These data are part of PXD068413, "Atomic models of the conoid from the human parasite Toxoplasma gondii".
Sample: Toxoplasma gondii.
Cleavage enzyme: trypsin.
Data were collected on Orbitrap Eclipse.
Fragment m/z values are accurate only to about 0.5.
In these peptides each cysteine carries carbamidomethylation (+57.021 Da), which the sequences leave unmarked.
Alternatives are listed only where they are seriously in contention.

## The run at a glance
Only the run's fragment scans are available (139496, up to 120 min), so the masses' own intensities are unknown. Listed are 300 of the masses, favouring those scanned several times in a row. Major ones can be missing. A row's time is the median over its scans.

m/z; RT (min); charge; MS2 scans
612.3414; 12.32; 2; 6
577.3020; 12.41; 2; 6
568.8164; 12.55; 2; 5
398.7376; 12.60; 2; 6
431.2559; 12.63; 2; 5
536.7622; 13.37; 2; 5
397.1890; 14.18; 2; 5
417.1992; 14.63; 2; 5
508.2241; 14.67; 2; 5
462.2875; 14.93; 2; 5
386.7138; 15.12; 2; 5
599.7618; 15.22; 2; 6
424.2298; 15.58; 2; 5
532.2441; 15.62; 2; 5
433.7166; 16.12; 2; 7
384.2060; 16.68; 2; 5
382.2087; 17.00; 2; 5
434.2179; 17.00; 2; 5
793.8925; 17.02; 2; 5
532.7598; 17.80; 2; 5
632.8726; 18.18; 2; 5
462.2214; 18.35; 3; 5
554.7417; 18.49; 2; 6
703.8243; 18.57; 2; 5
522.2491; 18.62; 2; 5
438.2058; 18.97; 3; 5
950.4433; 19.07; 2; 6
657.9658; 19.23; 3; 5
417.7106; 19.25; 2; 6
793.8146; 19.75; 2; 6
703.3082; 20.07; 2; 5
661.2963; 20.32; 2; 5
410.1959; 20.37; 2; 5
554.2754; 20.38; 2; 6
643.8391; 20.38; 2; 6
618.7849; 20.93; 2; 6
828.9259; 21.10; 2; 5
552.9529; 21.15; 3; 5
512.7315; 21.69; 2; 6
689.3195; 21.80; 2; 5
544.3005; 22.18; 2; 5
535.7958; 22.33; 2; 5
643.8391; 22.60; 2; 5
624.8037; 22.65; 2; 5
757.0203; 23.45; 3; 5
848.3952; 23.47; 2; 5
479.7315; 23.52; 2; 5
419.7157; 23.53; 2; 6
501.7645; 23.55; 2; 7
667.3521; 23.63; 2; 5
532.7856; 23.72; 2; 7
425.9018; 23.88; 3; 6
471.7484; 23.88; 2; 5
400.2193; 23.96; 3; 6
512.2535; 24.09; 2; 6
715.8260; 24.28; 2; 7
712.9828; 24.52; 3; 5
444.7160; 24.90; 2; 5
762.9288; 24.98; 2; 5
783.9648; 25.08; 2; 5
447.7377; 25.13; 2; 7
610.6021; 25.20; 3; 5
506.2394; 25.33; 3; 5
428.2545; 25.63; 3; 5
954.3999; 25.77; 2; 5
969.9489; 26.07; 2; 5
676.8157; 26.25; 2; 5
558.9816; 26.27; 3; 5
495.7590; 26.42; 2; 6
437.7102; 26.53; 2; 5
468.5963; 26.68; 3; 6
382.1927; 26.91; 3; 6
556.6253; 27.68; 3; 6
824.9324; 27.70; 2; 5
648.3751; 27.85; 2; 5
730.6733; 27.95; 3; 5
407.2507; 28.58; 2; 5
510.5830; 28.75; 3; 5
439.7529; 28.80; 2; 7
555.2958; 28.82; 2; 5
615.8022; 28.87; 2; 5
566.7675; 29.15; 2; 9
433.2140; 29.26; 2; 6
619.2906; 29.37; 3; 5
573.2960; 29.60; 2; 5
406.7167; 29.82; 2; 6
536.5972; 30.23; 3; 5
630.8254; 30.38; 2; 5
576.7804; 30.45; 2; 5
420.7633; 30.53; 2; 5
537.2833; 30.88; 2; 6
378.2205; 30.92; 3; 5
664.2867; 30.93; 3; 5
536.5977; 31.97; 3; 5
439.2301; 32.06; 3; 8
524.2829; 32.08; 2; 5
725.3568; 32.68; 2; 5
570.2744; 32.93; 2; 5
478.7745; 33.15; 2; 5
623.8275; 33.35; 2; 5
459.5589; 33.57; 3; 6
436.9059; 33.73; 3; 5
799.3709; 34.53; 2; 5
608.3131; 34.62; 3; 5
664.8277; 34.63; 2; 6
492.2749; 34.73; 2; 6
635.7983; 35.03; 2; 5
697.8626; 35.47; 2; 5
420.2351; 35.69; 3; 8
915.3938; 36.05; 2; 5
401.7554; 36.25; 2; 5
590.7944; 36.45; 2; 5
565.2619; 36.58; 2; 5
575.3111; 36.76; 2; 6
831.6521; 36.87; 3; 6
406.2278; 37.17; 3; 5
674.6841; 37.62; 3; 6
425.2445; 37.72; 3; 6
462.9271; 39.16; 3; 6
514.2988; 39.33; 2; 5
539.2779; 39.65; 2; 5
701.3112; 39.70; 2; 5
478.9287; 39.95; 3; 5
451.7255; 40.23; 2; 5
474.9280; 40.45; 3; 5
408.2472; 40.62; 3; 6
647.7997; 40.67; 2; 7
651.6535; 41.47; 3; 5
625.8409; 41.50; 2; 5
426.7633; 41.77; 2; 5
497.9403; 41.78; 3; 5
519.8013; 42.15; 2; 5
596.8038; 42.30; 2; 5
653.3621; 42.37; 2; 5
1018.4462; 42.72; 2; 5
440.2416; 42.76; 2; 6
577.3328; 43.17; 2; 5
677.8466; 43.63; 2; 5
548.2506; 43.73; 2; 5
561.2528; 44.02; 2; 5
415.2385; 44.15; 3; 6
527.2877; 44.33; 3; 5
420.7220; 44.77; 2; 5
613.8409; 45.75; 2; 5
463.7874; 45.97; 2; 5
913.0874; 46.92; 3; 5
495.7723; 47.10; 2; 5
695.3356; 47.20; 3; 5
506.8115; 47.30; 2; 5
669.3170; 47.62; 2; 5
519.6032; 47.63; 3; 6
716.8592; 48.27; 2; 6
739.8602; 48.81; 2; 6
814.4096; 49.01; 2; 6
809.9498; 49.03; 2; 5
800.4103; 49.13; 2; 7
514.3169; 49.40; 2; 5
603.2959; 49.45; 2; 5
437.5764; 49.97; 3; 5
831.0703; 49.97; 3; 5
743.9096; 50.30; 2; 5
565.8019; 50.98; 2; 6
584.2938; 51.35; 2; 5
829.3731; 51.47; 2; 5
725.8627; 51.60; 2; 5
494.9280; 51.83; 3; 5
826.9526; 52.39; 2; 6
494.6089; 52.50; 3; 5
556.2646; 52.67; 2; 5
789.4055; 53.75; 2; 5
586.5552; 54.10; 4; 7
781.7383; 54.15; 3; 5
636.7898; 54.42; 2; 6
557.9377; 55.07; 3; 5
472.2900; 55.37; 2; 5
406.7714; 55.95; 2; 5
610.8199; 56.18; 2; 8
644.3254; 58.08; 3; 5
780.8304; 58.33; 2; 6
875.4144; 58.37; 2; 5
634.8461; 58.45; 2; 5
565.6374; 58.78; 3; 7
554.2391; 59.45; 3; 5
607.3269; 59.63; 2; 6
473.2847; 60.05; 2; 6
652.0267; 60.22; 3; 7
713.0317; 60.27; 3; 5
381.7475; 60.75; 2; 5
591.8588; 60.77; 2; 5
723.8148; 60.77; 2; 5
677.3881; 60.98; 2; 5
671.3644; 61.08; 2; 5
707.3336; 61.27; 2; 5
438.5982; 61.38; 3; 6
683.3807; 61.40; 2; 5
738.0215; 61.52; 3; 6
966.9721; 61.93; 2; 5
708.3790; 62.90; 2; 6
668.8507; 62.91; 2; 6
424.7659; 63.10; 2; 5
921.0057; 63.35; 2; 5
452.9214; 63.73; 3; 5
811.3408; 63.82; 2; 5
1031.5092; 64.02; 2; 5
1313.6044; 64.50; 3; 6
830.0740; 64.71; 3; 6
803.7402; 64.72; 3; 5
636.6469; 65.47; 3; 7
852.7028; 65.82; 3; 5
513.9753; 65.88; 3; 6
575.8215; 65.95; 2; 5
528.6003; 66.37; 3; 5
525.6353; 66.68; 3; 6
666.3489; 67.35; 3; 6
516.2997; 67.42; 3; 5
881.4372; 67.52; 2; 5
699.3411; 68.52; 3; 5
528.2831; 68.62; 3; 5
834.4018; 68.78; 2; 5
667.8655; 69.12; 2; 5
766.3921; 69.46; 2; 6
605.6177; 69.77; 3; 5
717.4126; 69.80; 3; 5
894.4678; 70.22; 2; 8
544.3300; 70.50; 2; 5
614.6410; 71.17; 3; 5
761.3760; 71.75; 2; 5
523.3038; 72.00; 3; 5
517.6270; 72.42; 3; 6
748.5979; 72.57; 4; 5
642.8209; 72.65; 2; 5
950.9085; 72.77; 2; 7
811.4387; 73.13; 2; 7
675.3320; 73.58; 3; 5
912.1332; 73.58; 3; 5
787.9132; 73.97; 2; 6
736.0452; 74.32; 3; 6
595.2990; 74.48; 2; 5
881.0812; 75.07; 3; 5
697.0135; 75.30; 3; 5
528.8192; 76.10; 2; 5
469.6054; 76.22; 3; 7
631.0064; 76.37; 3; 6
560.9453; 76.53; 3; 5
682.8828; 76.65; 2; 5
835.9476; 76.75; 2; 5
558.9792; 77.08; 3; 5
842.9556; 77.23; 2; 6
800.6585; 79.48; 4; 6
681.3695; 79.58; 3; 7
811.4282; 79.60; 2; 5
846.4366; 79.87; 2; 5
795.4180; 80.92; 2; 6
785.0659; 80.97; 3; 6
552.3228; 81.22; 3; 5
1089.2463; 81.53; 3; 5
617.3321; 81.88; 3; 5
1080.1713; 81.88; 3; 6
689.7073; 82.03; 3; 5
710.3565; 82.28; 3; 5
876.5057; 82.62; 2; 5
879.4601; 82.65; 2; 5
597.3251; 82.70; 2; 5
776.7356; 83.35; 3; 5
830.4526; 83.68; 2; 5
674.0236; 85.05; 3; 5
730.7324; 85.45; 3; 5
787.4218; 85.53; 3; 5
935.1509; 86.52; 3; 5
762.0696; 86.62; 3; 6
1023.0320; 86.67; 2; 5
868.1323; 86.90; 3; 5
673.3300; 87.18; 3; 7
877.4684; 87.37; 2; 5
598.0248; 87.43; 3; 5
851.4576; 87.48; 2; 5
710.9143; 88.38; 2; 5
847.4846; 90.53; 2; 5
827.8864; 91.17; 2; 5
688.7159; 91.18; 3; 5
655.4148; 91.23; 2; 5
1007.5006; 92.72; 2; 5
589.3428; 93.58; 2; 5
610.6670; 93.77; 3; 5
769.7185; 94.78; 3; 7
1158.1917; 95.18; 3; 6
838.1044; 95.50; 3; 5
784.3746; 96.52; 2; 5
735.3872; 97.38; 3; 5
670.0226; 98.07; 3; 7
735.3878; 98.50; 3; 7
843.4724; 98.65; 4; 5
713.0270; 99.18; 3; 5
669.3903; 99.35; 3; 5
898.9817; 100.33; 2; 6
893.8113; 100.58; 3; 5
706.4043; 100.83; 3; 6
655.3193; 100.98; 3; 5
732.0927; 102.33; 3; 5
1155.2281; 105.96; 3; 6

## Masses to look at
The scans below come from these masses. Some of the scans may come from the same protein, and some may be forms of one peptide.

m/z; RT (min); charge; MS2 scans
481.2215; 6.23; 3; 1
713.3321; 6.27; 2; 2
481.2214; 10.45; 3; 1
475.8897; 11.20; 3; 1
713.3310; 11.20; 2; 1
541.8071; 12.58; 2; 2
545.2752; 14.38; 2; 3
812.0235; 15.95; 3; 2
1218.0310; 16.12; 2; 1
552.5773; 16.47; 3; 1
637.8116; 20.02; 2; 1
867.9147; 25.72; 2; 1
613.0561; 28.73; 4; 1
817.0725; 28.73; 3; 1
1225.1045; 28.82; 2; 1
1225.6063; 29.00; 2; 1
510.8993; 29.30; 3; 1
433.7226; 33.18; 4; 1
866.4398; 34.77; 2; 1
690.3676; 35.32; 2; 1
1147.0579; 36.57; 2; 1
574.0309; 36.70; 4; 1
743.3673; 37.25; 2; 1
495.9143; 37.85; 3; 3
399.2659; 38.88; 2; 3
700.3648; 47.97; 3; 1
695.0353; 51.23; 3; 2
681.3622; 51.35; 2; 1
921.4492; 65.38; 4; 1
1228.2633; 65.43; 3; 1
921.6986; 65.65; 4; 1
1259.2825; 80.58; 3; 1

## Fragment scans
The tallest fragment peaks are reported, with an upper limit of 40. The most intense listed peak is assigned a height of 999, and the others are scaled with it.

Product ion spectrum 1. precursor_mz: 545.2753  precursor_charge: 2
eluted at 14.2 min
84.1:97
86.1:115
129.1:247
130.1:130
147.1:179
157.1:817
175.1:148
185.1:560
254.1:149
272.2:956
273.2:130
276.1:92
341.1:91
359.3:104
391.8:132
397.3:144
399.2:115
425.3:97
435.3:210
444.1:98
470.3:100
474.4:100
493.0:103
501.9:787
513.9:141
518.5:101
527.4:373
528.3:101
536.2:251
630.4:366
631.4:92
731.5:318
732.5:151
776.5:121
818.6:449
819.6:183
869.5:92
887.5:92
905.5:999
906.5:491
Assignments: {"86.1": "imm(L/I)", "129.1": "y1-H2O", "147.1": "y1", "157.1": "a2", "185.1": "b2", "254.1": "b3-H2O", "272.2": "b3", "276.1": "y2", "341.1": "b4-H2O", "359.3": "b4", "493.0": "y10-H2O 2+", "501.9": "y10 2+", "536.2": "precursor-H2O 2+", "630.4": "y6", "631.4": "y6 M+1", "731.5": "y7", "732.5": "y7 M+1", "818.6": "y8", "819.6": "y8 M+1", "887.5": "y9-H2O", "905.5": "y9", "906.5": "y9 M+1"}
Candidates:
* SPSSTSPGLEK	very strong

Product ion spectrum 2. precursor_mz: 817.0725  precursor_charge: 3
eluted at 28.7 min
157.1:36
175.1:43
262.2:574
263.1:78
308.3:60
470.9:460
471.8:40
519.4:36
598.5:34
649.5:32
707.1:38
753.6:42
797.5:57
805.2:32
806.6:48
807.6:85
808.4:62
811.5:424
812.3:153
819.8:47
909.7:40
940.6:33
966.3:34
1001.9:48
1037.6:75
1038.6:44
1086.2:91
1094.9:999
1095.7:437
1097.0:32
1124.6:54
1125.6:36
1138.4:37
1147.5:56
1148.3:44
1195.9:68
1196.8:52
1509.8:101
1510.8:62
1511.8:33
Assignments: {"157.1": "y1-H2O", "175.1": "y1", "262.2": "y2", "308.3": "b5 2+", "470.9": "b8 2+", "519.4": "y5", "707.1": "b14 2+", "797.5": "a7", "806.6": "y8", "807.6": "b7-H2O", "811.5": "precursor-H2O 3+", "940.6": "b8", "966.3": "b20 2+", "1001.9": "b21 2+", "1037.6": "y11", "1038.6": "y11 M+1", "1094.9": "b23 2+", "1124.6": "y12", "1125.6": "y12 M+1", "1509.8": "y17", "1510.8": "y17 M+1"}
Candidates:
* RQSSRPLDASGGISGSSSSLAADSR	strong

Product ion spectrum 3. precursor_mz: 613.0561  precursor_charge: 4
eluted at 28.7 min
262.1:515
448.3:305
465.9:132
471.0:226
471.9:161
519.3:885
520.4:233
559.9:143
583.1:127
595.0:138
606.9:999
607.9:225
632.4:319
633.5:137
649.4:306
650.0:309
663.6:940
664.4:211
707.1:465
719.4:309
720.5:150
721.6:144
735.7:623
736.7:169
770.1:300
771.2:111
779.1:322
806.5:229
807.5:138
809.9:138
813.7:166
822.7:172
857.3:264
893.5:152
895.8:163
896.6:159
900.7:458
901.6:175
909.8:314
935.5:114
The same neutral mass as scan 2, in a different charge state and at about the same time. Shared peaks include scan 2's b8 2+, b14 2+, y2, y5 and y8.
Assignments: {"262.1": "y2", "448.3": "y4", "471.0": "b8 2+", "519.3": "y5", "520.4": "y5 M+1", "606.9": "b12 2+ or b19 3+", "632.4": "y6", "633.5": "y6 M+1", "663.6": "b13 2+", "707.1": "b14 2+", "719.4": "y7", "720.5": "y7 M+1", "735.7": "b15 2+", "770.1": "b16-H2O 2+", "779.1": "b16 2+", "806.5": "y8", "813.7": "b17-H2O 2+", "822.7": "b17 2+", "893.5": "y9", "900.7": "b19-H2O 2+", "909.8": "b19 2+"}
Candidates:
* RQSSRPLDASGGISGSSSSLAADSR	very strong

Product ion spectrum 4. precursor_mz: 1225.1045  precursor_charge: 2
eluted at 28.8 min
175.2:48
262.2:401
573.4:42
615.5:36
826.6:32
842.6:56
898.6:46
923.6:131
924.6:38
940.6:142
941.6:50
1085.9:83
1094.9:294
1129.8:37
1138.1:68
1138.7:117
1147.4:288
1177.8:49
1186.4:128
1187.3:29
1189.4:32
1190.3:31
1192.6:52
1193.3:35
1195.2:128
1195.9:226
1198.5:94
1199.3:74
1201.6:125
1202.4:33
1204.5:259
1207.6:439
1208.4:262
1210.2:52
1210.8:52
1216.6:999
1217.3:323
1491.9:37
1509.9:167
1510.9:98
Same neutral mass as scan 2, in a different charge state and at about the same time. Shared peaks include that scan's b8, b23 2+, y1, y2 and y17.
Assignments: {"175.2": "y1", "262.2": "y2", "923.6": "b8-NH3", "924.6": "b8-NH3 M+1", "940.6": "b8", "941.6": "b8 M+1", "1094.9": "b23 2+", "1138.7": "b11-NH3", "1147.4": "y24 2+", "1195.9": "b12-NH3", "1216.6": "precursor-H2O 2+", "1491.9": "y17-H2O", "1509.9": "y17", "1510.9": "y17 M+1"}
Candidates:
* RQSSRPLDASGGISGSSSSLAADSR	weak

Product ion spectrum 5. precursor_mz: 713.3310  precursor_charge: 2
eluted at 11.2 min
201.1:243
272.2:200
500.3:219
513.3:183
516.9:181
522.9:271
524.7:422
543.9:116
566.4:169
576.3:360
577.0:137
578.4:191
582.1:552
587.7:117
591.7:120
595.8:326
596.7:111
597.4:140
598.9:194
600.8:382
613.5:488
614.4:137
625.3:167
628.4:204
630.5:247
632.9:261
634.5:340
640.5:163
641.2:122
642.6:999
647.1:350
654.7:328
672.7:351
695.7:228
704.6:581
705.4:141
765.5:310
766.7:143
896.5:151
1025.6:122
Assignments: {"201.1": "b2", "272.2": "b3 or y2", "500.3": "y4", "513.3": "y8 2+", "613.5": "y10 2+", "628.4": "y5", "704.6": "precursor-H2O 2+", "765.5": "y6", "766.7": "y6 M+1", "896.5": "y7", "1025.6": "y8"}
Candidates:
* AEAEEMHKNNPR	very strong

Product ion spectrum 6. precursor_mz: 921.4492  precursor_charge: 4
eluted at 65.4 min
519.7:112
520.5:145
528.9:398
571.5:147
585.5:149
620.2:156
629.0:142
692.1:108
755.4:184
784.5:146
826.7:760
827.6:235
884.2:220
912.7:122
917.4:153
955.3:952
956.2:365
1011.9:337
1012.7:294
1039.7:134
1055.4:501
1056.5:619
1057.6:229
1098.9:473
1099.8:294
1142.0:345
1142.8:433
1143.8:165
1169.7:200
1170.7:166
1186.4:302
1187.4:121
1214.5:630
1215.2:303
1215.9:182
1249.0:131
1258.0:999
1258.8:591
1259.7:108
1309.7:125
Assignments: {"528.9": "b11 2+", "571.5": "y10 2+", "585.5": "b12 2+", "629.0": "b13 2+", "755.4": "y6", "784.5": "b7", "826.7": "y15 2+", "884.2": "y16 2+", "917.4": "precursor-H2O 4+", "955.3": "y18 2+", "1011.9": "y19 2+", "1039.7": "b11-NH3", "1055.4": "y20 2+", "1056.5": "b11", "1057.6": "b11 M+1", "1098.9": "y21 2+", "1142.0": "y22 2+", "1169.7": "b12", "1170.7": "b12 M+1", "1214.5": "y24 2+", "1258.0": "y25 2+", "1309.7": "y12"}
Candidates:
* QSSRPLDASGGISGSSSSLAADSRVPAETGVSSCVFR	strong

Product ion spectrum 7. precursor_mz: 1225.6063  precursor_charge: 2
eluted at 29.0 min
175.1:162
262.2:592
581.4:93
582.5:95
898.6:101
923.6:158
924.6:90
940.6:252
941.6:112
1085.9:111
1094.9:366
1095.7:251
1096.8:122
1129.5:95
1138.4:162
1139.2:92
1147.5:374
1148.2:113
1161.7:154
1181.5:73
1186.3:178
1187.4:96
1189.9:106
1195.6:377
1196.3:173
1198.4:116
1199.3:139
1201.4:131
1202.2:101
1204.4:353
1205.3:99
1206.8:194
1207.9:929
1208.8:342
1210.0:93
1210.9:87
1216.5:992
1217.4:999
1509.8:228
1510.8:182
Assignments: {"175.1": "y1", "262.2": "y2", "923.6": "b8-NH3", "924.6": "b8-NH3 M+1", "940.6": "b8", "941.6": "b8 M+1", "1094.9": "b23 2+", "1147.5": "y24 2+", "1195.6": "b12-NH3", "1216.5": "precursor-H2O 2+", "1509.8": "y17", "1510.8": "y17 M+1"}
Candidates:
* RQSSRPLDASGGISGSSSSLAADSR as its M+1 isotope	weak

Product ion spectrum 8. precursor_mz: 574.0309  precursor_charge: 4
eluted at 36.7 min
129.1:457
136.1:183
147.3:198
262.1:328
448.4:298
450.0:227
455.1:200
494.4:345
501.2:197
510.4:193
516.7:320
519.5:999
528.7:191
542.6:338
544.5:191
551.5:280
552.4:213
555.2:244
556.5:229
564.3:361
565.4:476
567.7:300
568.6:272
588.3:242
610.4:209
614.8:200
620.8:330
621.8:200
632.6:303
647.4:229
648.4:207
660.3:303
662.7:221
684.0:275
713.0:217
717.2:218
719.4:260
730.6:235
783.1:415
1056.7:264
Against scan 3, the neutral mass is about 156.10 Da lighter. The peaks in common include scan 3's y2, y4, y5, y6 and y7.
Assignments: {"262.1": "y2", "448.4": "y4", "519.5": "y5", "556.5": "b5", "632.6": "y6", "719.4": "y7", "1056.7": "b11"}
Candidates:
* QSSRPLDASGGISGSSSSLAADSR	strong

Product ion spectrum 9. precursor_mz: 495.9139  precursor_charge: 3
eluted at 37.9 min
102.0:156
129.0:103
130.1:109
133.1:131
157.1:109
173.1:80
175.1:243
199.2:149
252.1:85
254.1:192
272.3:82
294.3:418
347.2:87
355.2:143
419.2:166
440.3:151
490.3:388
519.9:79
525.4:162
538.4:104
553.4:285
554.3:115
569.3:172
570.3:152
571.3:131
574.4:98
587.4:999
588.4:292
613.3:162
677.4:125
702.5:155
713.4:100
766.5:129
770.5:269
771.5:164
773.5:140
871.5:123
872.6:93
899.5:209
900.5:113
Assignments: {"175.1": "y1", "254.1": "b2", "294.3": "y5 2+", "440.3": "b3", "490.3": "y4", "525.4": "a4", "553.4": "b4", "554.3": "b4 M+1", "569.3": "y5-H2O", "587.4": "y5", "588.4": "y5 M+1", "713.4": "b5", "770.5": "b6", "771.5": "b6 M+1", "773.5": "y7", "899.5": "b7", "900.5": "b7 M+1"}
Candidates:
* RPWLCGEPSVER	very strong

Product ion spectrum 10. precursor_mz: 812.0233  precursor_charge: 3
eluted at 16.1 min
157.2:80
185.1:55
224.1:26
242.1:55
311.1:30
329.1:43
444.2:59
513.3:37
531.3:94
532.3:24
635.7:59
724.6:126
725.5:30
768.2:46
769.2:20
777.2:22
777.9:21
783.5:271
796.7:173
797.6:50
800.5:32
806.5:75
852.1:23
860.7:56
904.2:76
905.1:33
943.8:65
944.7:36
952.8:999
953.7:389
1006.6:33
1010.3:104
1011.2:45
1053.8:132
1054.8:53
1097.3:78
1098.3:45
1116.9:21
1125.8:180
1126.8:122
Assignments: {"157.2": "a2 or y1-H2O", "185.1": "b2", "224.1": "b3-H2O", "242.1": "b3", "311.1": "b4-H2O", "329.1": "b4", "513.3": "b6-H2O", "531.3": "b6", "532.3": "b6 M+1", "724.6": "y13 2+", "768.2": "y14 2+", "796.7": "y15 2+", "860.7": "y16 2+", "904.2": "y17 2+", "952.8": "y18 2+", "1006.6": "y9", "1010.3": "y19 2+", "1053.8": "y20 2+", "1125.8": "y22 2+"}
Candidates:
* SPGSSDPSQGSPTSRPGEAETSCR	very strong

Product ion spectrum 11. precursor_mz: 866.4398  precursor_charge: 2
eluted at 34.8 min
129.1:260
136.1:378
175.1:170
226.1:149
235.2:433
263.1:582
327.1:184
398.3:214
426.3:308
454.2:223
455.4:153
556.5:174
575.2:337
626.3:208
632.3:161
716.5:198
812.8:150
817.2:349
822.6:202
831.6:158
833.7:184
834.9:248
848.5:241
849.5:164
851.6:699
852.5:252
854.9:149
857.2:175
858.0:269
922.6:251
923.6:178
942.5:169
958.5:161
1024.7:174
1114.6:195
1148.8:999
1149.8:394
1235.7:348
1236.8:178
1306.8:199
Assignments: {"129.1": "y1-H2O", "136.1": "imm(Y)", "235.2": "a2", "263.1": "b2", "398.3": "a3", "426.3": "b3", "454.2": "y4", "556.5": "a5", "575.2": "y11 2+", "626.3": "y6", "817.2": "y15 2+", "851.6": "y8", "852.5": "y8 M+1", "922.6": "y9", "923.6": "y9 M+1", "1148.8": "y11", "1149.8": "y11 M+1", "1235.7": "y12", "1236.8": "y12 M+1", "1306.8": "y13"}
Candidates:
* VYYASPEAPQTAGHLK	very strong

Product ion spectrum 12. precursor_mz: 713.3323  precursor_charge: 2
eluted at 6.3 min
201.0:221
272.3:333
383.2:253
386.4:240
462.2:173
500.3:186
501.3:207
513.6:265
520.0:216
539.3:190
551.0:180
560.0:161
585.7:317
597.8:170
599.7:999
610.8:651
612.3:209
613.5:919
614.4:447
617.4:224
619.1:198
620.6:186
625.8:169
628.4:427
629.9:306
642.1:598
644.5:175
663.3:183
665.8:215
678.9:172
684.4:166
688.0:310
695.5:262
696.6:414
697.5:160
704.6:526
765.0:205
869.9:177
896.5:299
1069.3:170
Same precursor as scan 5, but 5 min earlier. Recurring here: scan 5's b2, y4, y5, y7, y8 2+ and y10 2+.
Assignments: {"201.0": "b2", "272.3": "y2 or b3", "383.2": "b4-H2O", "386.4": "y3", "500.3": "y4", "513.6": "y8 2+", "613.5": "y10 2+", "628.4": "y5", "704.6": "precursor-H2O 2+", "896.5": "y7"}
Candidates:
* AEAEEMHKNNPR	very strong

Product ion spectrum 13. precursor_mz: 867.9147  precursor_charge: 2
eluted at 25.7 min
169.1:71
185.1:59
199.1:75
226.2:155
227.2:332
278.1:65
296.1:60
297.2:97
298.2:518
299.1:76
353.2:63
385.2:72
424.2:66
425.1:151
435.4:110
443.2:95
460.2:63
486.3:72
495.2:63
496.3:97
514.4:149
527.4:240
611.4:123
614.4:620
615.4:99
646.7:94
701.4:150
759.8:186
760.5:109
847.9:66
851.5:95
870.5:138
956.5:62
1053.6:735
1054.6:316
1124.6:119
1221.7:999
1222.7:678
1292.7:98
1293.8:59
Assignments: {"199.1": "b2-H2O", "296.1": "b3-H2O", "297.2": "b3-NH3", "425.1": "b4-H2O", "435.4": "y9 2+", "443.2": "b4", "486.3": "a5", "496.3": "b5-H2O", "514.4": "b5", "527.4": "y11 2+", "611.4": "b6", "614.4": "y6", "615.4": "y6 M+1", "646.7": "y14 2+", "701.4": "y7", "759.8": "y16 2+", "851.5": "y9-H2O", "956.5": "y10", "1053.6": "y11", "1054.6": "y11 M+1", "1124.6": "y12", "1221.7": "y13", "1222.7": "y13 M+1", "1292.7": "y14", "1293.8": "y14 M+1"}
Candidates:
* ESPQ[Deamidated]APAPSPASPGPSEK	strong

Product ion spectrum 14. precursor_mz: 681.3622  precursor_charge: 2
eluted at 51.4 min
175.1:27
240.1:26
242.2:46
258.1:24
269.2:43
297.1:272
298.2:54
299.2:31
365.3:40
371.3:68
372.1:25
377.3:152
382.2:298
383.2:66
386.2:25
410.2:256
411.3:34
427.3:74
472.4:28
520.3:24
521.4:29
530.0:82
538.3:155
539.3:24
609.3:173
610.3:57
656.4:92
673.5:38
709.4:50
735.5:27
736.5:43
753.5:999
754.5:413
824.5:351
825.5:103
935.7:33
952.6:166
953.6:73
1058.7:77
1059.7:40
Assignments: {"175.1": "y1", "240.1": "b3", "269.2": "a4", "297.1": "b4", "371.3": "y3", "372.1": "y3 M+1", "377.3": "y7 2+", "382.2": "a5", "410.2": "b5", "411.3": "b5 M+1", "472.4": "y4", "520.3": "b6-H2O", "521.4": "b6-NH3", "538.3": "b6", "539.3": "b6 M+1", "609.3": "b7", "610.3": "b7 M+1", "656.4": "y6", "735.5": "y7-H2O", "736.5": "y7-NH3", "753.5": "y7", "754.5": "y7 M+1", "824.5": "y8", "825.5": "y8 M+1", "952.6": "y9", "953.6": "y9 M+1"}
Candidates:
* [Gln->pyro-Glu]-QGAGLQAPPSTPVR	very strong

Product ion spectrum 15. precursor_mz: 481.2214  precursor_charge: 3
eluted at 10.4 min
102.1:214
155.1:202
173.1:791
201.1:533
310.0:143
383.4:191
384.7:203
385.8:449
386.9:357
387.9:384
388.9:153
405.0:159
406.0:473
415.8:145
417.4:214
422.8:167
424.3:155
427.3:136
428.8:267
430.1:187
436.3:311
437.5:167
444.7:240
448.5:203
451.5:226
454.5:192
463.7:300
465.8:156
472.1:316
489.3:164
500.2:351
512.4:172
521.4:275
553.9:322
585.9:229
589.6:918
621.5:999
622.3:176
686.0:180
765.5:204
Against scan 12, this peptide measures about 15.99 Da heavier. The peaks in common include that scan's b2 and y4. Shifted by that mass, divided by the ion's charge: that scan's y8 2+ to 521.4, y10 2+ to 621.5.
Assignments: {"173.1": "a2", "201.1": "b2", "383.4": "y6 2+", "472.1": "b8 2+", "500.2": "y4", "521.4": "y8 2+", "585.9": "y9 2+ or b10 2+", "621.5": "y10 2+", "686.0": "y11 2+", "765.5": "y6"}
Candidates:
* AEAEEM[Oxidation]HKNNPR	very strong

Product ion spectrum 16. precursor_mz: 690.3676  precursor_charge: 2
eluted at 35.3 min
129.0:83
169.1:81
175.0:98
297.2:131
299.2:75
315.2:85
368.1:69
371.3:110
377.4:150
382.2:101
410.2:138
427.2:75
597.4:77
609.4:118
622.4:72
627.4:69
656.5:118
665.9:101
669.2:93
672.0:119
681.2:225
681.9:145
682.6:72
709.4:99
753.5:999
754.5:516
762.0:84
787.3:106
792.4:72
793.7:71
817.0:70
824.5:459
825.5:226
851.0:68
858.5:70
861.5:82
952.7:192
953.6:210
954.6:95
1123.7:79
Relative to scan 14, the neutral mass is about 18.01 Da heavier. Shared peaks include scan 14's y3, y6, y7, y7 2+ and y8. Shifted by that mass: scan 14's b7 to 627.4.
Assignments: {"169.1": "b2-NH3", "297.2": "b4-NH3", "371.3": "y3", "377.4": "y7 2+", "410.2": "b5-NH3", "427.2": "b5", "609.4": "b7-H2O", "627.4": "b7", "656.5": "y6", "681.2": "precursor-H2O 2+", "753.5": "y7", "754.5": "y7 M+1", "824.5": "y8", "825.5": "y8 M+1", "953.6": "y9", "954.6": "y9 M+1", "1123.7": "y11"}
Candidates:
* QGAGLQ[Deamidated]APPSTPVR	weak
* Q[Deamidated]GAGLQAPPSTPVR	weak

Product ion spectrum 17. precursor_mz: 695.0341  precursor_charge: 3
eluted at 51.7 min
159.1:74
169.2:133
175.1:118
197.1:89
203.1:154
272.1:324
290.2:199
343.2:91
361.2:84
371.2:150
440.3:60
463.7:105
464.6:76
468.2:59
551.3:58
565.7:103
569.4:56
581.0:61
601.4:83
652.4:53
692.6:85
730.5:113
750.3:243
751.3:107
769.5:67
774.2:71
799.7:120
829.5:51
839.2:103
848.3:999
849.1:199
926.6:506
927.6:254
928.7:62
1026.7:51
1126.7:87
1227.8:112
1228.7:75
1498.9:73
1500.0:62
Assignments: {"175.1": "a2", "203.1": "b2", "272.1": "b3-H2O", "290.2": "b3", "361.2": "a4", "371.2": "b4-H2O", "463.7": "y9 2+", "468.2": "b5-H2O", "601.4": "y6", "692.6": "y14 2+", "730.5": "y7", "750.3": "y15 2+", "799.7": "y16 2+", "829.5": "y8", "839.2": "y17-H2O 2+ or b18-NH3 2+", "848.3": "y17 2+", "926.6": "y9", "927.6": "y9 M+1", "1126.7": "y11", "1227.8": "y12", "1228.7": "y12 M+1", "1498.9": "y15", "1500.0": "y15 M+1"}
Candidates:
* MASVPVN[Deamidated]GVTTVPVEGGPSRK	strong

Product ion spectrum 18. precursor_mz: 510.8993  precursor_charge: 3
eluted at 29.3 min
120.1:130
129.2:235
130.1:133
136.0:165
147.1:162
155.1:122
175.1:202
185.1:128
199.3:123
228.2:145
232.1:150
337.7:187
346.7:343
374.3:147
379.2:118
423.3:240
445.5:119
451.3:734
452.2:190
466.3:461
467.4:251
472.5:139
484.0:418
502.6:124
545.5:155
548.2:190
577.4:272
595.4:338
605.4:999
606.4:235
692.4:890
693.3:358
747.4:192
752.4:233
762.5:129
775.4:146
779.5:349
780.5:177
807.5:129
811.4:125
Assignments: {"120.1": "imm(F)", "129.2": "a1", "136.0": "imm(Y)", "175.1": "y1", "232.1": "y2", "346.7": "y6 2+", "379.2": "y3", "423.3": "a3", "451.3": "b3", "452.2": "b3 M+1", "466.3": "y4", "548.2": "b4", "595.4": "y5", "605.4": "b5", "692.4": "y6", "693.3": "y6 M+1", "752.4": "b6", "779.5": "y7", "780.5": "y7 M+1"}
Candidates:
* RYMPGM[Oxidation]SPESFGR	strong

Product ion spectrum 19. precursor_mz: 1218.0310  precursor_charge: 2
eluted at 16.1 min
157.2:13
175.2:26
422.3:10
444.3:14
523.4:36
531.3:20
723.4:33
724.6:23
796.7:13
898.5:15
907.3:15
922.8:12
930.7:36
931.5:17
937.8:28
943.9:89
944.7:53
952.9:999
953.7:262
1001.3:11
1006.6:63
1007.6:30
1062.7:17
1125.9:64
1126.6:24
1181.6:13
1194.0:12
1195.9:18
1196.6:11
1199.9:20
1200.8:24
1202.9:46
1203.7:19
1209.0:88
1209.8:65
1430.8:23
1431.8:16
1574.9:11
Assignments: {"175.2": "y1", "422.3": "y3", "523.4": "y4", "531.3": "b6", "723.4": "y6", "943.9": "y18-H2O 2+ or y18-NH3 2+", "952.9": "y18 2+", "1006.6": "y9", "1007.6": "y9 M+1", "1125.9": "y22 2+", "1430.8": "y13-NH3", "1431.8": "y13-NH3 M+1"}
Candidates:
* SPGSSDPSQGSPTSRPGEAETSCR as its M+1 isotope	strong

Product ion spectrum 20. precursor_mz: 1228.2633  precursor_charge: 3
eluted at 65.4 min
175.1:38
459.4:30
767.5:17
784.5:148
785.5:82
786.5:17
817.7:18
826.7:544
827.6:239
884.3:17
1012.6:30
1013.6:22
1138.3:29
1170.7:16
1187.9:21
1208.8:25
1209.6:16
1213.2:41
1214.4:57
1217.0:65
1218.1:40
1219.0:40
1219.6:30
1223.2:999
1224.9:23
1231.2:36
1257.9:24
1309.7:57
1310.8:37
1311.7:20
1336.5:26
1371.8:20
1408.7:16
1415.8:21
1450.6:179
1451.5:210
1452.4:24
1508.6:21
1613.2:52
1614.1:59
The same neutral mass as scan 6, at another charge and at about the same time. The peaks in common include that scan's b7, y12, y15 2+, y24 2+ and y25 2+.
Assignments: {"175.1": "y1", "459.4": "b4", "784.5": "b7", "785.5": "b7 M+1", "826.7": "y15 2+", "1012.6": "y9", "1013.6": "y9 M+1", "1138.3": "b24 2+", "1187.9": "b25 2+", "1214.4": "y24 2+", "1257.9": "y25 2+", "1309.7": "y12", "1310.8": "y12 M+1", "1336.5": "b28 2+", "1408.7": "y13", "1450.6": "y30 2+", "1508.6": "b32 2+", "1613.2": "y33 2+"}
Candidates:
* QSSRPLDASGGISGSSSSLAADSRVPAETGVSSCVFR	strong

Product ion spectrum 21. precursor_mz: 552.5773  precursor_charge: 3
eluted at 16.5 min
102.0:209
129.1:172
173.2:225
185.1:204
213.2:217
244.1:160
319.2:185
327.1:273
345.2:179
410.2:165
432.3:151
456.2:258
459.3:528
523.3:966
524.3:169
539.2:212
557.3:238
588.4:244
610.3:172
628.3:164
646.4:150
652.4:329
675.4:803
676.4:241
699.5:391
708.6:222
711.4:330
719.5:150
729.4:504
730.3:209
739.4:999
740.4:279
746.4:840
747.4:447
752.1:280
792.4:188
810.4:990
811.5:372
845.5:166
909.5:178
Assignments: {"102.0": "a1", "173.2": "b4 2+", "213.2": "b2-H2O", "244.1": "y2-H2O", "319.2": "y3", "327.1": "b4-H2O or y6 2+", "345.2": "b4", "456.2": "b5-H2O", "459.3": "b10 2+", "523.3": "y5", "524.3": "y5 M+1", "557.3": "b6-H2O", "628.3": "b7-H2O", "646.4": "b7", "652.4": "y6", "739.4": "y7", "740.4": "y7 M+1", "810.4": "y8", "811.5": "y8 M+1", "909.5": "y9"}
Candidates:
* ETGGETATVASEGM[Oxidation]GSR	very strong

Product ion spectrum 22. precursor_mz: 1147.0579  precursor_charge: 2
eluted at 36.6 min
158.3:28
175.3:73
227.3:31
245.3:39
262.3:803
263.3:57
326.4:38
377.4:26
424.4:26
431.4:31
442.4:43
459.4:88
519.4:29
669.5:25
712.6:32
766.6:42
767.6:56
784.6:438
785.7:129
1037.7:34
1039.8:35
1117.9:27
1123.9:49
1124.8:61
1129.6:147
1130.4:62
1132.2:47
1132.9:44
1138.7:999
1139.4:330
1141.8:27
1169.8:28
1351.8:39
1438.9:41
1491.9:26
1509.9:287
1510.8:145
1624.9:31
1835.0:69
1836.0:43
Relative to scan 2, this peptide measures about 156.09 Da lighter. The peaks in common include that scan's y1, y2, y5, y11, y12 and y17. Shifted by that mass: scan 2's b8 to 784.6 (b7 here).
Assignments: {"158.3": "y1-NH3", "175.3": "y1", "245.3": "y2-NH3", "262.3": "y2", "377.4": "y3", "442.4": "b4-NH3", "459.4": "b4", "519.4": "y5", "669.5": "b6", "766.6": "b7-H2O", "767.6": "b7-NH3", "784.6": "b7", "785.7": "b7 M+1", "1037.7": "y11", "1039.8": "y22 2+", "1124.8": "y12", "1141.8": "a12", "1169.8": "b12", "1351.8": "y15", "1438.9": "y16", "1491.9": "y17-H2O", "1509.9": "y17", "1510.8": "y17 M+1", "1624.9": "y18", "1835.0": "y20", "1836.0": "y20 M+1"}
Candidates:
* QSSRPLDASGGISGSSSSLAADSR	very strong

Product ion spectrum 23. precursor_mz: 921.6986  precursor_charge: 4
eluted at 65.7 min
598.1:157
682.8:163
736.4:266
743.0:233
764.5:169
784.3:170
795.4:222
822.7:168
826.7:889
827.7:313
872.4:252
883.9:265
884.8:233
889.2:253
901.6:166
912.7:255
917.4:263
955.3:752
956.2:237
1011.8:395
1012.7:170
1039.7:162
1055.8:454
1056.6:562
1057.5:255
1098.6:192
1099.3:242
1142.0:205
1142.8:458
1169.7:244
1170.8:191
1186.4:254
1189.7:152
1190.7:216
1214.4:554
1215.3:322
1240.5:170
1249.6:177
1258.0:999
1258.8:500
Assignments: {"784.3": "b7", "826.7": "y15 2+", "955.3": "y18 2+", "1011.8": "y19 2+", "1056.6": "b11", "1057.5": "b11 M+1", "1098.6": "y21 2+", "1142.0": "y22 2+", "1169.7": "b12", "1170.8": "b12 M+1", "1214.4": "y24 2+", "1258.0": "y25 2+"}
Candidates:
* QSSRPLDASGGISGSSSSLAADSRVPAETGVSSCVFR as its M+1 isotope	strong

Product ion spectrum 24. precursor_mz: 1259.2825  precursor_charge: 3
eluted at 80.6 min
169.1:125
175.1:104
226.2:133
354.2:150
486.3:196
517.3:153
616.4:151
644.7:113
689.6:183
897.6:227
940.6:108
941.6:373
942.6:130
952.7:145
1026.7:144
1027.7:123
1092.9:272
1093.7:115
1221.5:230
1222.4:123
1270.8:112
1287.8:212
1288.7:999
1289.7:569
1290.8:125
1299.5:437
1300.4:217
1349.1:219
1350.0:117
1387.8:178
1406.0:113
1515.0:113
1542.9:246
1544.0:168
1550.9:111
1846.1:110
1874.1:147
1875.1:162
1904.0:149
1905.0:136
Assignments: {"175.1": "y1", "486.3": "y4", "644.7": "y11 2+", "689.6": "y18 3+ or b15-H2O 2+", "897.6": "b9", "940.6": "y8", "941.6": "y26 3+", "1287.8": "y11", "1515.0": "a16", "1542.9": "b16", "1544.0": "b16 M+1", "1874.1": "b19", "1875.1": "b19 M+1"}
Candidates:
* LSSPSGRPDGVVAATFPAYPQGAYVPSYPGWNSSHR	weak

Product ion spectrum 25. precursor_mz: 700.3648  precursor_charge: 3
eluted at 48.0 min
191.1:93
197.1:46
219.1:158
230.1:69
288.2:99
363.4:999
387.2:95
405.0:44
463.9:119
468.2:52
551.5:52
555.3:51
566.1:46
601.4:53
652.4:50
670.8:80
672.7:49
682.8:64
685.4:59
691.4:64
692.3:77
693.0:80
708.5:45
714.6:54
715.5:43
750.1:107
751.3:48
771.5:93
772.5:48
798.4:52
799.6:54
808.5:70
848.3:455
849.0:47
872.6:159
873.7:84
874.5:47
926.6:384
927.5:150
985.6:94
Relative to scan 17, the neutral mass is about 15.99 Da heavier. Shared peaks include scan 17's y9, y9 2+, y16 2+ and y17 2+. Shifted by that mass: that scan's b2 to 219.1.
Assignments: {"191.1": "a2", "219.1": "b2", "288.2": "b3-H2O", "387.2": "b4-H2O", "463.9": "y9 2+", "685.4": "b14 2+", "750.1": "y15 2+ or b15 2+", "799.6": "y16 2+", "848.3": "y17 2+", "872.6": "b9", "873.7": "b9 M+1", "926.6": "y9", "927.5": "y9 M+1"}
Candidates:
* M[Oxidation]ASVPVN[Deamidated]GVTTVPVEGGPSRK	moderate

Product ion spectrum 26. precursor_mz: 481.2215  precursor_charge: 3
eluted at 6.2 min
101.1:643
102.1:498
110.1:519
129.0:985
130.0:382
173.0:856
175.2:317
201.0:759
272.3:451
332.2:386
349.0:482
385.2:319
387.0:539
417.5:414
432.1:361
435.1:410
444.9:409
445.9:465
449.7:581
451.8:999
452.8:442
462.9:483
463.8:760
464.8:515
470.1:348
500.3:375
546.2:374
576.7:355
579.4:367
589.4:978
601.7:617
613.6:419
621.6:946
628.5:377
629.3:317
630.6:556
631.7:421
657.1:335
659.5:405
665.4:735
Same precursor as scan 15, but 4 min earlier. Shared peaks include that scan's b2, y4 and y10 2+.
Assignments: {"110.1": "imm(H)", "175.2": "y1", "201.0": "b2", "272.3": "y2 or b3", "500.3": "y4", "621.6": "y10 2+", "628.5": "y5"}
Candidates:
* AEAEEM[Oxidation]HKNNPR	strong

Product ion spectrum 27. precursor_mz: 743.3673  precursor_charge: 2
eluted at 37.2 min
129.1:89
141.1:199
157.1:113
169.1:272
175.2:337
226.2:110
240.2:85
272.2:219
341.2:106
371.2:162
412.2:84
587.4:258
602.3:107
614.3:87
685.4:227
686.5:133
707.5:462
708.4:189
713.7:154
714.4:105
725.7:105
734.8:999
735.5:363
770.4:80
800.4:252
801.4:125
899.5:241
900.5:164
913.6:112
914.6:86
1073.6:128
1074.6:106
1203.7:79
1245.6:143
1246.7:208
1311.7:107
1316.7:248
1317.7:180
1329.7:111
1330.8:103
The same neutral mass as scan 9, in a different charge state. Shared peaks include scan 9's b6, b7, y1 and y5.
Assignments: {"175.2": "y1", "226.2": "a2", "412.2": "a3", "587.4": "y5", "685.4": "a5", "734.8": "precursor-H2O 2+", "770.4": "b6", "899.5": "b7", "900.5": "b7 M+1", "1311.7": "b11", "1329.7": "y11", "1330.8": "y11 M+1"}
Candidates:
* RPWLCGEPSVER	strong

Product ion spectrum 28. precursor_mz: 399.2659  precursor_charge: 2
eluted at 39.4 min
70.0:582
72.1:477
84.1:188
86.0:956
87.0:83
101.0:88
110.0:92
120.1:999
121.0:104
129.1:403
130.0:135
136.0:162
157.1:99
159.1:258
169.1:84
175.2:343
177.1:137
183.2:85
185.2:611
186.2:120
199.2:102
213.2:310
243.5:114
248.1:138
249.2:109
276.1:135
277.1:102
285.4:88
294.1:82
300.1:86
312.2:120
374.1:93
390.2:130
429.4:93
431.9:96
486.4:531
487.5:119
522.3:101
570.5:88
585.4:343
Assignments: {"70.0": "imm(P)", "86.0": "imm(L/I)", "157.1": "y1-H2O", "175.2": "y1", "185.2": "a2", "213.2": "b2", "276.1": "y2", "312.2": "b3", "390.2": "precursor-H2O 2+", "486.4": "y4", "487.5": "y4 M+1", "522.3": "b5", "585.4": "y5"}
Candidates:
* VIVPLTR	strong

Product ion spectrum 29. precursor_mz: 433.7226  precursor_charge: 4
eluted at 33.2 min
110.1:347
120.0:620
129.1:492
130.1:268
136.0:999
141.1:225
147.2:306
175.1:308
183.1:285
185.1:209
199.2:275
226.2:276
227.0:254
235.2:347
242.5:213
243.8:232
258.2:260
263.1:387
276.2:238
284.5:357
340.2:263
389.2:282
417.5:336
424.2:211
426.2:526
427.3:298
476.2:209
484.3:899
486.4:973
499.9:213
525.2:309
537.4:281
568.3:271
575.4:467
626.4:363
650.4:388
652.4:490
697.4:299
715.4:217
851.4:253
Same neutral mass as scan 11, in a different charge state, but 2 min earlier. The peaks in common include scan 11's b2, y6 and y8.
Assignments: {"110.1": "imm(H)", "129.1": "y1-H2O", "136.0": "imm(Y)", "147.2": "y1", "199.2": "y3 2+", "235.2": "a2", "263.1": "b2", "284.5": "y8 3+", "426.2": "b3 or y8 2+", "525.2": "y5", "626.4": "y6", "851.4": "y8"}
Candidates:
* VYYASPEAPQTAGHLK	very strong

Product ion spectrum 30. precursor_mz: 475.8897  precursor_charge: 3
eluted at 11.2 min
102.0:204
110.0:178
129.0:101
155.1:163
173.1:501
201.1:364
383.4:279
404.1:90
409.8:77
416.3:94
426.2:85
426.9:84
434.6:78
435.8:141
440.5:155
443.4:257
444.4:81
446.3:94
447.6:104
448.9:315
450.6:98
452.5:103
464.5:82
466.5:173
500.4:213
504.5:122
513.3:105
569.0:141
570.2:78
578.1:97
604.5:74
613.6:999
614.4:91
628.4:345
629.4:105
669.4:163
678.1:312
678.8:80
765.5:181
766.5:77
Same neutral mass as scan 5, in a different charge state and at about the same time. Shared peaks include scan 5's b2, y4, y5, y6, y8 2+ and y10 2+.
Assignments: {"110.0": "imm(H)", "173.1": "a2", "201.1": "b2", "383.4": "y6 2+", "448.9": "y7 2+", "452.5": "y11 3+", "500.4": "y4", "504.5": "y8-H2O 2+", "513.3": "y8 2+", "569.0": "b10-H2O 2+ or y9-H2O 2+", "578.1": "y9 2+ or b10 2+", "604.5": "y10-H2O 2+", "613.6": "y10 2+", "628.4": "y5", "629.4": "y5 M+1", "678.1": "y11 2+", "765.5": "y6", "766.5": "y6 M+1"}
Candidates:
* AEAEEMHKNNPR	very strong

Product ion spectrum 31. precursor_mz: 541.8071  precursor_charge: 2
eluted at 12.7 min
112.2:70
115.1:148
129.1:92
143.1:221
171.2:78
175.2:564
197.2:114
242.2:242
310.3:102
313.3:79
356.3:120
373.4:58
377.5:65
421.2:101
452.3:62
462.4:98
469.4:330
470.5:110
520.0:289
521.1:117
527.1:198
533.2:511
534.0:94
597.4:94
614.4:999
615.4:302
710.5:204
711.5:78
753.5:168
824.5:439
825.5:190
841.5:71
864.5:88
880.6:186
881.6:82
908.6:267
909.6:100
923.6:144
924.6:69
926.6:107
Assignments: {"115.1": "a2", "143.1": "b2", "175.2": "y1", "242.2": "b3", "313.3": "b4", "356.3": "y3-NH3", "373.4": "y3", "452.3": "b5-NH3", "469.4": "b5", "470.5": "b5 M+1", "533.2": "precursor-H2O 2+", "597.4": "y6-NH3", "614.4": "y6", "615.4": "y6 M+1", "710.5": "b8", "711.5": "b8 M+1", "753.5": "y7-NH3", "824.5": "y8-NH3", "825.5": "y8-NH3 M+1", "841.5": "y8", "880.6": "a10", "908.6": "b10", "909.6": "b10 M+1", "923.6": "y9-NH3", "924.6": "y9-NH3 M+1"}
Candidates:
* AAVARPGSPTR	very strong

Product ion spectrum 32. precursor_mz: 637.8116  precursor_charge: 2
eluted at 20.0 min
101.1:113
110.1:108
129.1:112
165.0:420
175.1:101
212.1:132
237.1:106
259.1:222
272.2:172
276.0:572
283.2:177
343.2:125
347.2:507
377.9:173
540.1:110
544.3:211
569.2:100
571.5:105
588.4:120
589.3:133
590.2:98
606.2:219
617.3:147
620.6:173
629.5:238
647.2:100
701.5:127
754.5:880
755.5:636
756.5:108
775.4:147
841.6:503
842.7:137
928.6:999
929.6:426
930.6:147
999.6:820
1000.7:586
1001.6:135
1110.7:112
Assignments: {"175.1": "y1", "259.1": "b2-NH3", "272.2": "y2", "276.0": "b2", "343.2": "y3", "347.2": "b3", "377.9": "y7 2+", "544.3": "y5", "754.5": "y7", "841.6": "y8", "842.7": "y8 M+1", "928.6": "y9", "929.6": "y9 M+1", "999.6": "y10", "1000.7": "y10 M+1", "1110.7": "y11-NH3"}
Candidates:
* M[Oxidation]QASSPLSNAPR	very strong

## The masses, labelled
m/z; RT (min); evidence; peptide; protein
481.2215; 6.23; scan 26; AEAEEM[Oxidation]HKNNPR; Uncharacterized protein (A0A7J6JX58)
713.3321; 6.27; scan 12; AEAEEMHKNNPR; Uncharacterized protein (A0A7J6JX58)
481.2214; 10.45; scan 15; AEAEEM[Oxidation]HKNNPR; Uncharacterized protein (A0A7J6JX58)
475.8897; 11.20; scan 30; AEAEEMHKNNPR; Uncharacterized protein (A0A7J6JX58)
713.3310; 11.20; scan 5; AEAEEMHKNNPR; Uncharacterized protein (A0A7J6JX58)
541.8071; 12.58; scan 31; AAVARPGSPTR; Uncharacterized protein (A0A7J6JX58)
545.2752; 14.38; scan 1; SPSSTSPGLEK; Uncharacterized protein (A0A7J6JX58)
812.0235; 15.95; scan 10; SPGSSDPSQGSPTSRPGEAETSCR; Uncharacterized protein (A0A7J6JX58)
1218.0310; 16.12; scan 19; SPGSSDPSQGSPTSRPGEAETSCR as its M+1 isotope; Uncharacterized protein (A0A7J6JX58)
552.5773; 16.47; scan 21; ETGGETATVASEGM[Oxidation]GSR; Uncharacterized protein (A0A7J6JX58)
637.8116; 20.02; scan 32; M[Oxidation]QASSPLSNAPR; Uncharacterized protein (A0A7J6JX58)
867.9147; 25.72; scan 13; ESPQ[Deamidated]APAPSPASPGPSEK; Uncharacterized protein (A0A7J6JX58)
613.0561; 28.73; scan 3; RQSSRPLDASGGISGSSSSLAADSR; Uncharacterized protein (A0A7J6JX58)
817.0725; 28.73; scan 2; RQSSRPLDASGGISGSSSSLAADSR; Uncharacterized protein (A0A7J6JX58)
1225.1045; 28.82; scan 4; RQSSRPLDASGGISGSSSSLAADSR (uncertain); Uncharacterized protein (A0A7J6JX58), if the peptide is right
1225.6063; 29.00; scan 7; RQSSRPLDASGGISGSSSSLAADSR as its M+1 isotope (uncertain); Uncharacterized protein (A0A7J6JX58), if the peptide is right
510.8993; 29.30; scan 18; RYMPGM[Oxidation]SPESFGR; Uncharacterized protein (A0A7J6JX58)
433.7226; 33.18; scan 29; VYYASPEAPQTAGHLK; Uncharacterized protein (A0A7J6JX58)
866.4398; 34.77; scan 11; VYYASPEAPQTAGHLK; Uncharacterized protein (A0A7J6JX58)
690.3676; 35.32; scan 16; QGAGLQ[Deamidated]APPSTPVR (site uncertain); Uncharacterized protein (A0A7J6JX58)
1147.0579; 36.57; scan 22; QSSRPLDASGGISGSSSSLAADSR; Uncharacterized protein (A0A7J6JX58)
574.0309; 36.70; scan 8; QSSRPLDASGGISGSSSSLAADSR; Uncharacterized protein (A0A7J6JX58)
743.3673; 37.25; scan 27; RPWLCGEPSVER; Uncharacterized protein (A0A7J6JX58)
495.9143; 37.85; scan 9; RPWLCGEPSVER; Uncharacterized protein (A0A7J6JX58)
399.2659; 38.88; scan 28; VIVPLTR; Uncharacterized protein (A0A7J6JX58)
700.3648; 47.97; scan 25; M[Oxidation]ASVPVN[Deamidated]GVTTVPVEGGPSRK (uncertain); Uncharacterized protein (A0A7J6JX58), if the peptide is right
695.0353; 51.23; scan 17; MASVPVN[Deamidated]GVTTVPVEGGPSRK; Uncharacterized protein (A0A7J6JX58)
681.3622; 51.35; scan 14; [Gln->pyro-Glu]-QGAGLQAPPSTPVR; Uncharacterized protein (A0A7J6JX58)
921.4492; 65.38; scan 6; QSSRPLDASGGISGSSSSLAADSRVPAETGVSSCVFR; Uncharacterized protein (A0A7J6JX58)
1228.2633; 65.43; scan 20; QSSRPLDASGGISGSSSSLAADSRVPAETGVSSCVFR; Uncharacterized protein (A0A7J6JX58)
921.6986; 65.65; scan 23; QSSRPLDASGGISGSSSSLAADSRVPAETGVSSCVFR as its M+1 isotope; Uncharacterized protein (A0A7J6JX58)
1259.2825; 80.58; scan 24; LSSPSGRPDGVVAATFPAYPQGAYVPSYPGWNSSHR (uncertain); Uncharacterized protein (A0A7J6JX58), if the peptide is right

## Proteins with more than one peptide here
- Scans 1, 2, 3, 5, 6, 8, 9, 10, 11, 12, 13, 14, 15, 16, 17, 18, 19, 20, 21, 22, 23, 26, 27, 28, 29, 30, 31 and 32: 16 peptides of Uncharacterized protein (TGRH88_050710, A0A7J6JX58). These scans cover residues 2642-2672, 2676-2687, 2756-2796, 2834-2846, 3020-3030, 3064-3164 and 3185-3201 of its 4497 residues. Scans 4, 7, 24 and 25 may belong here too.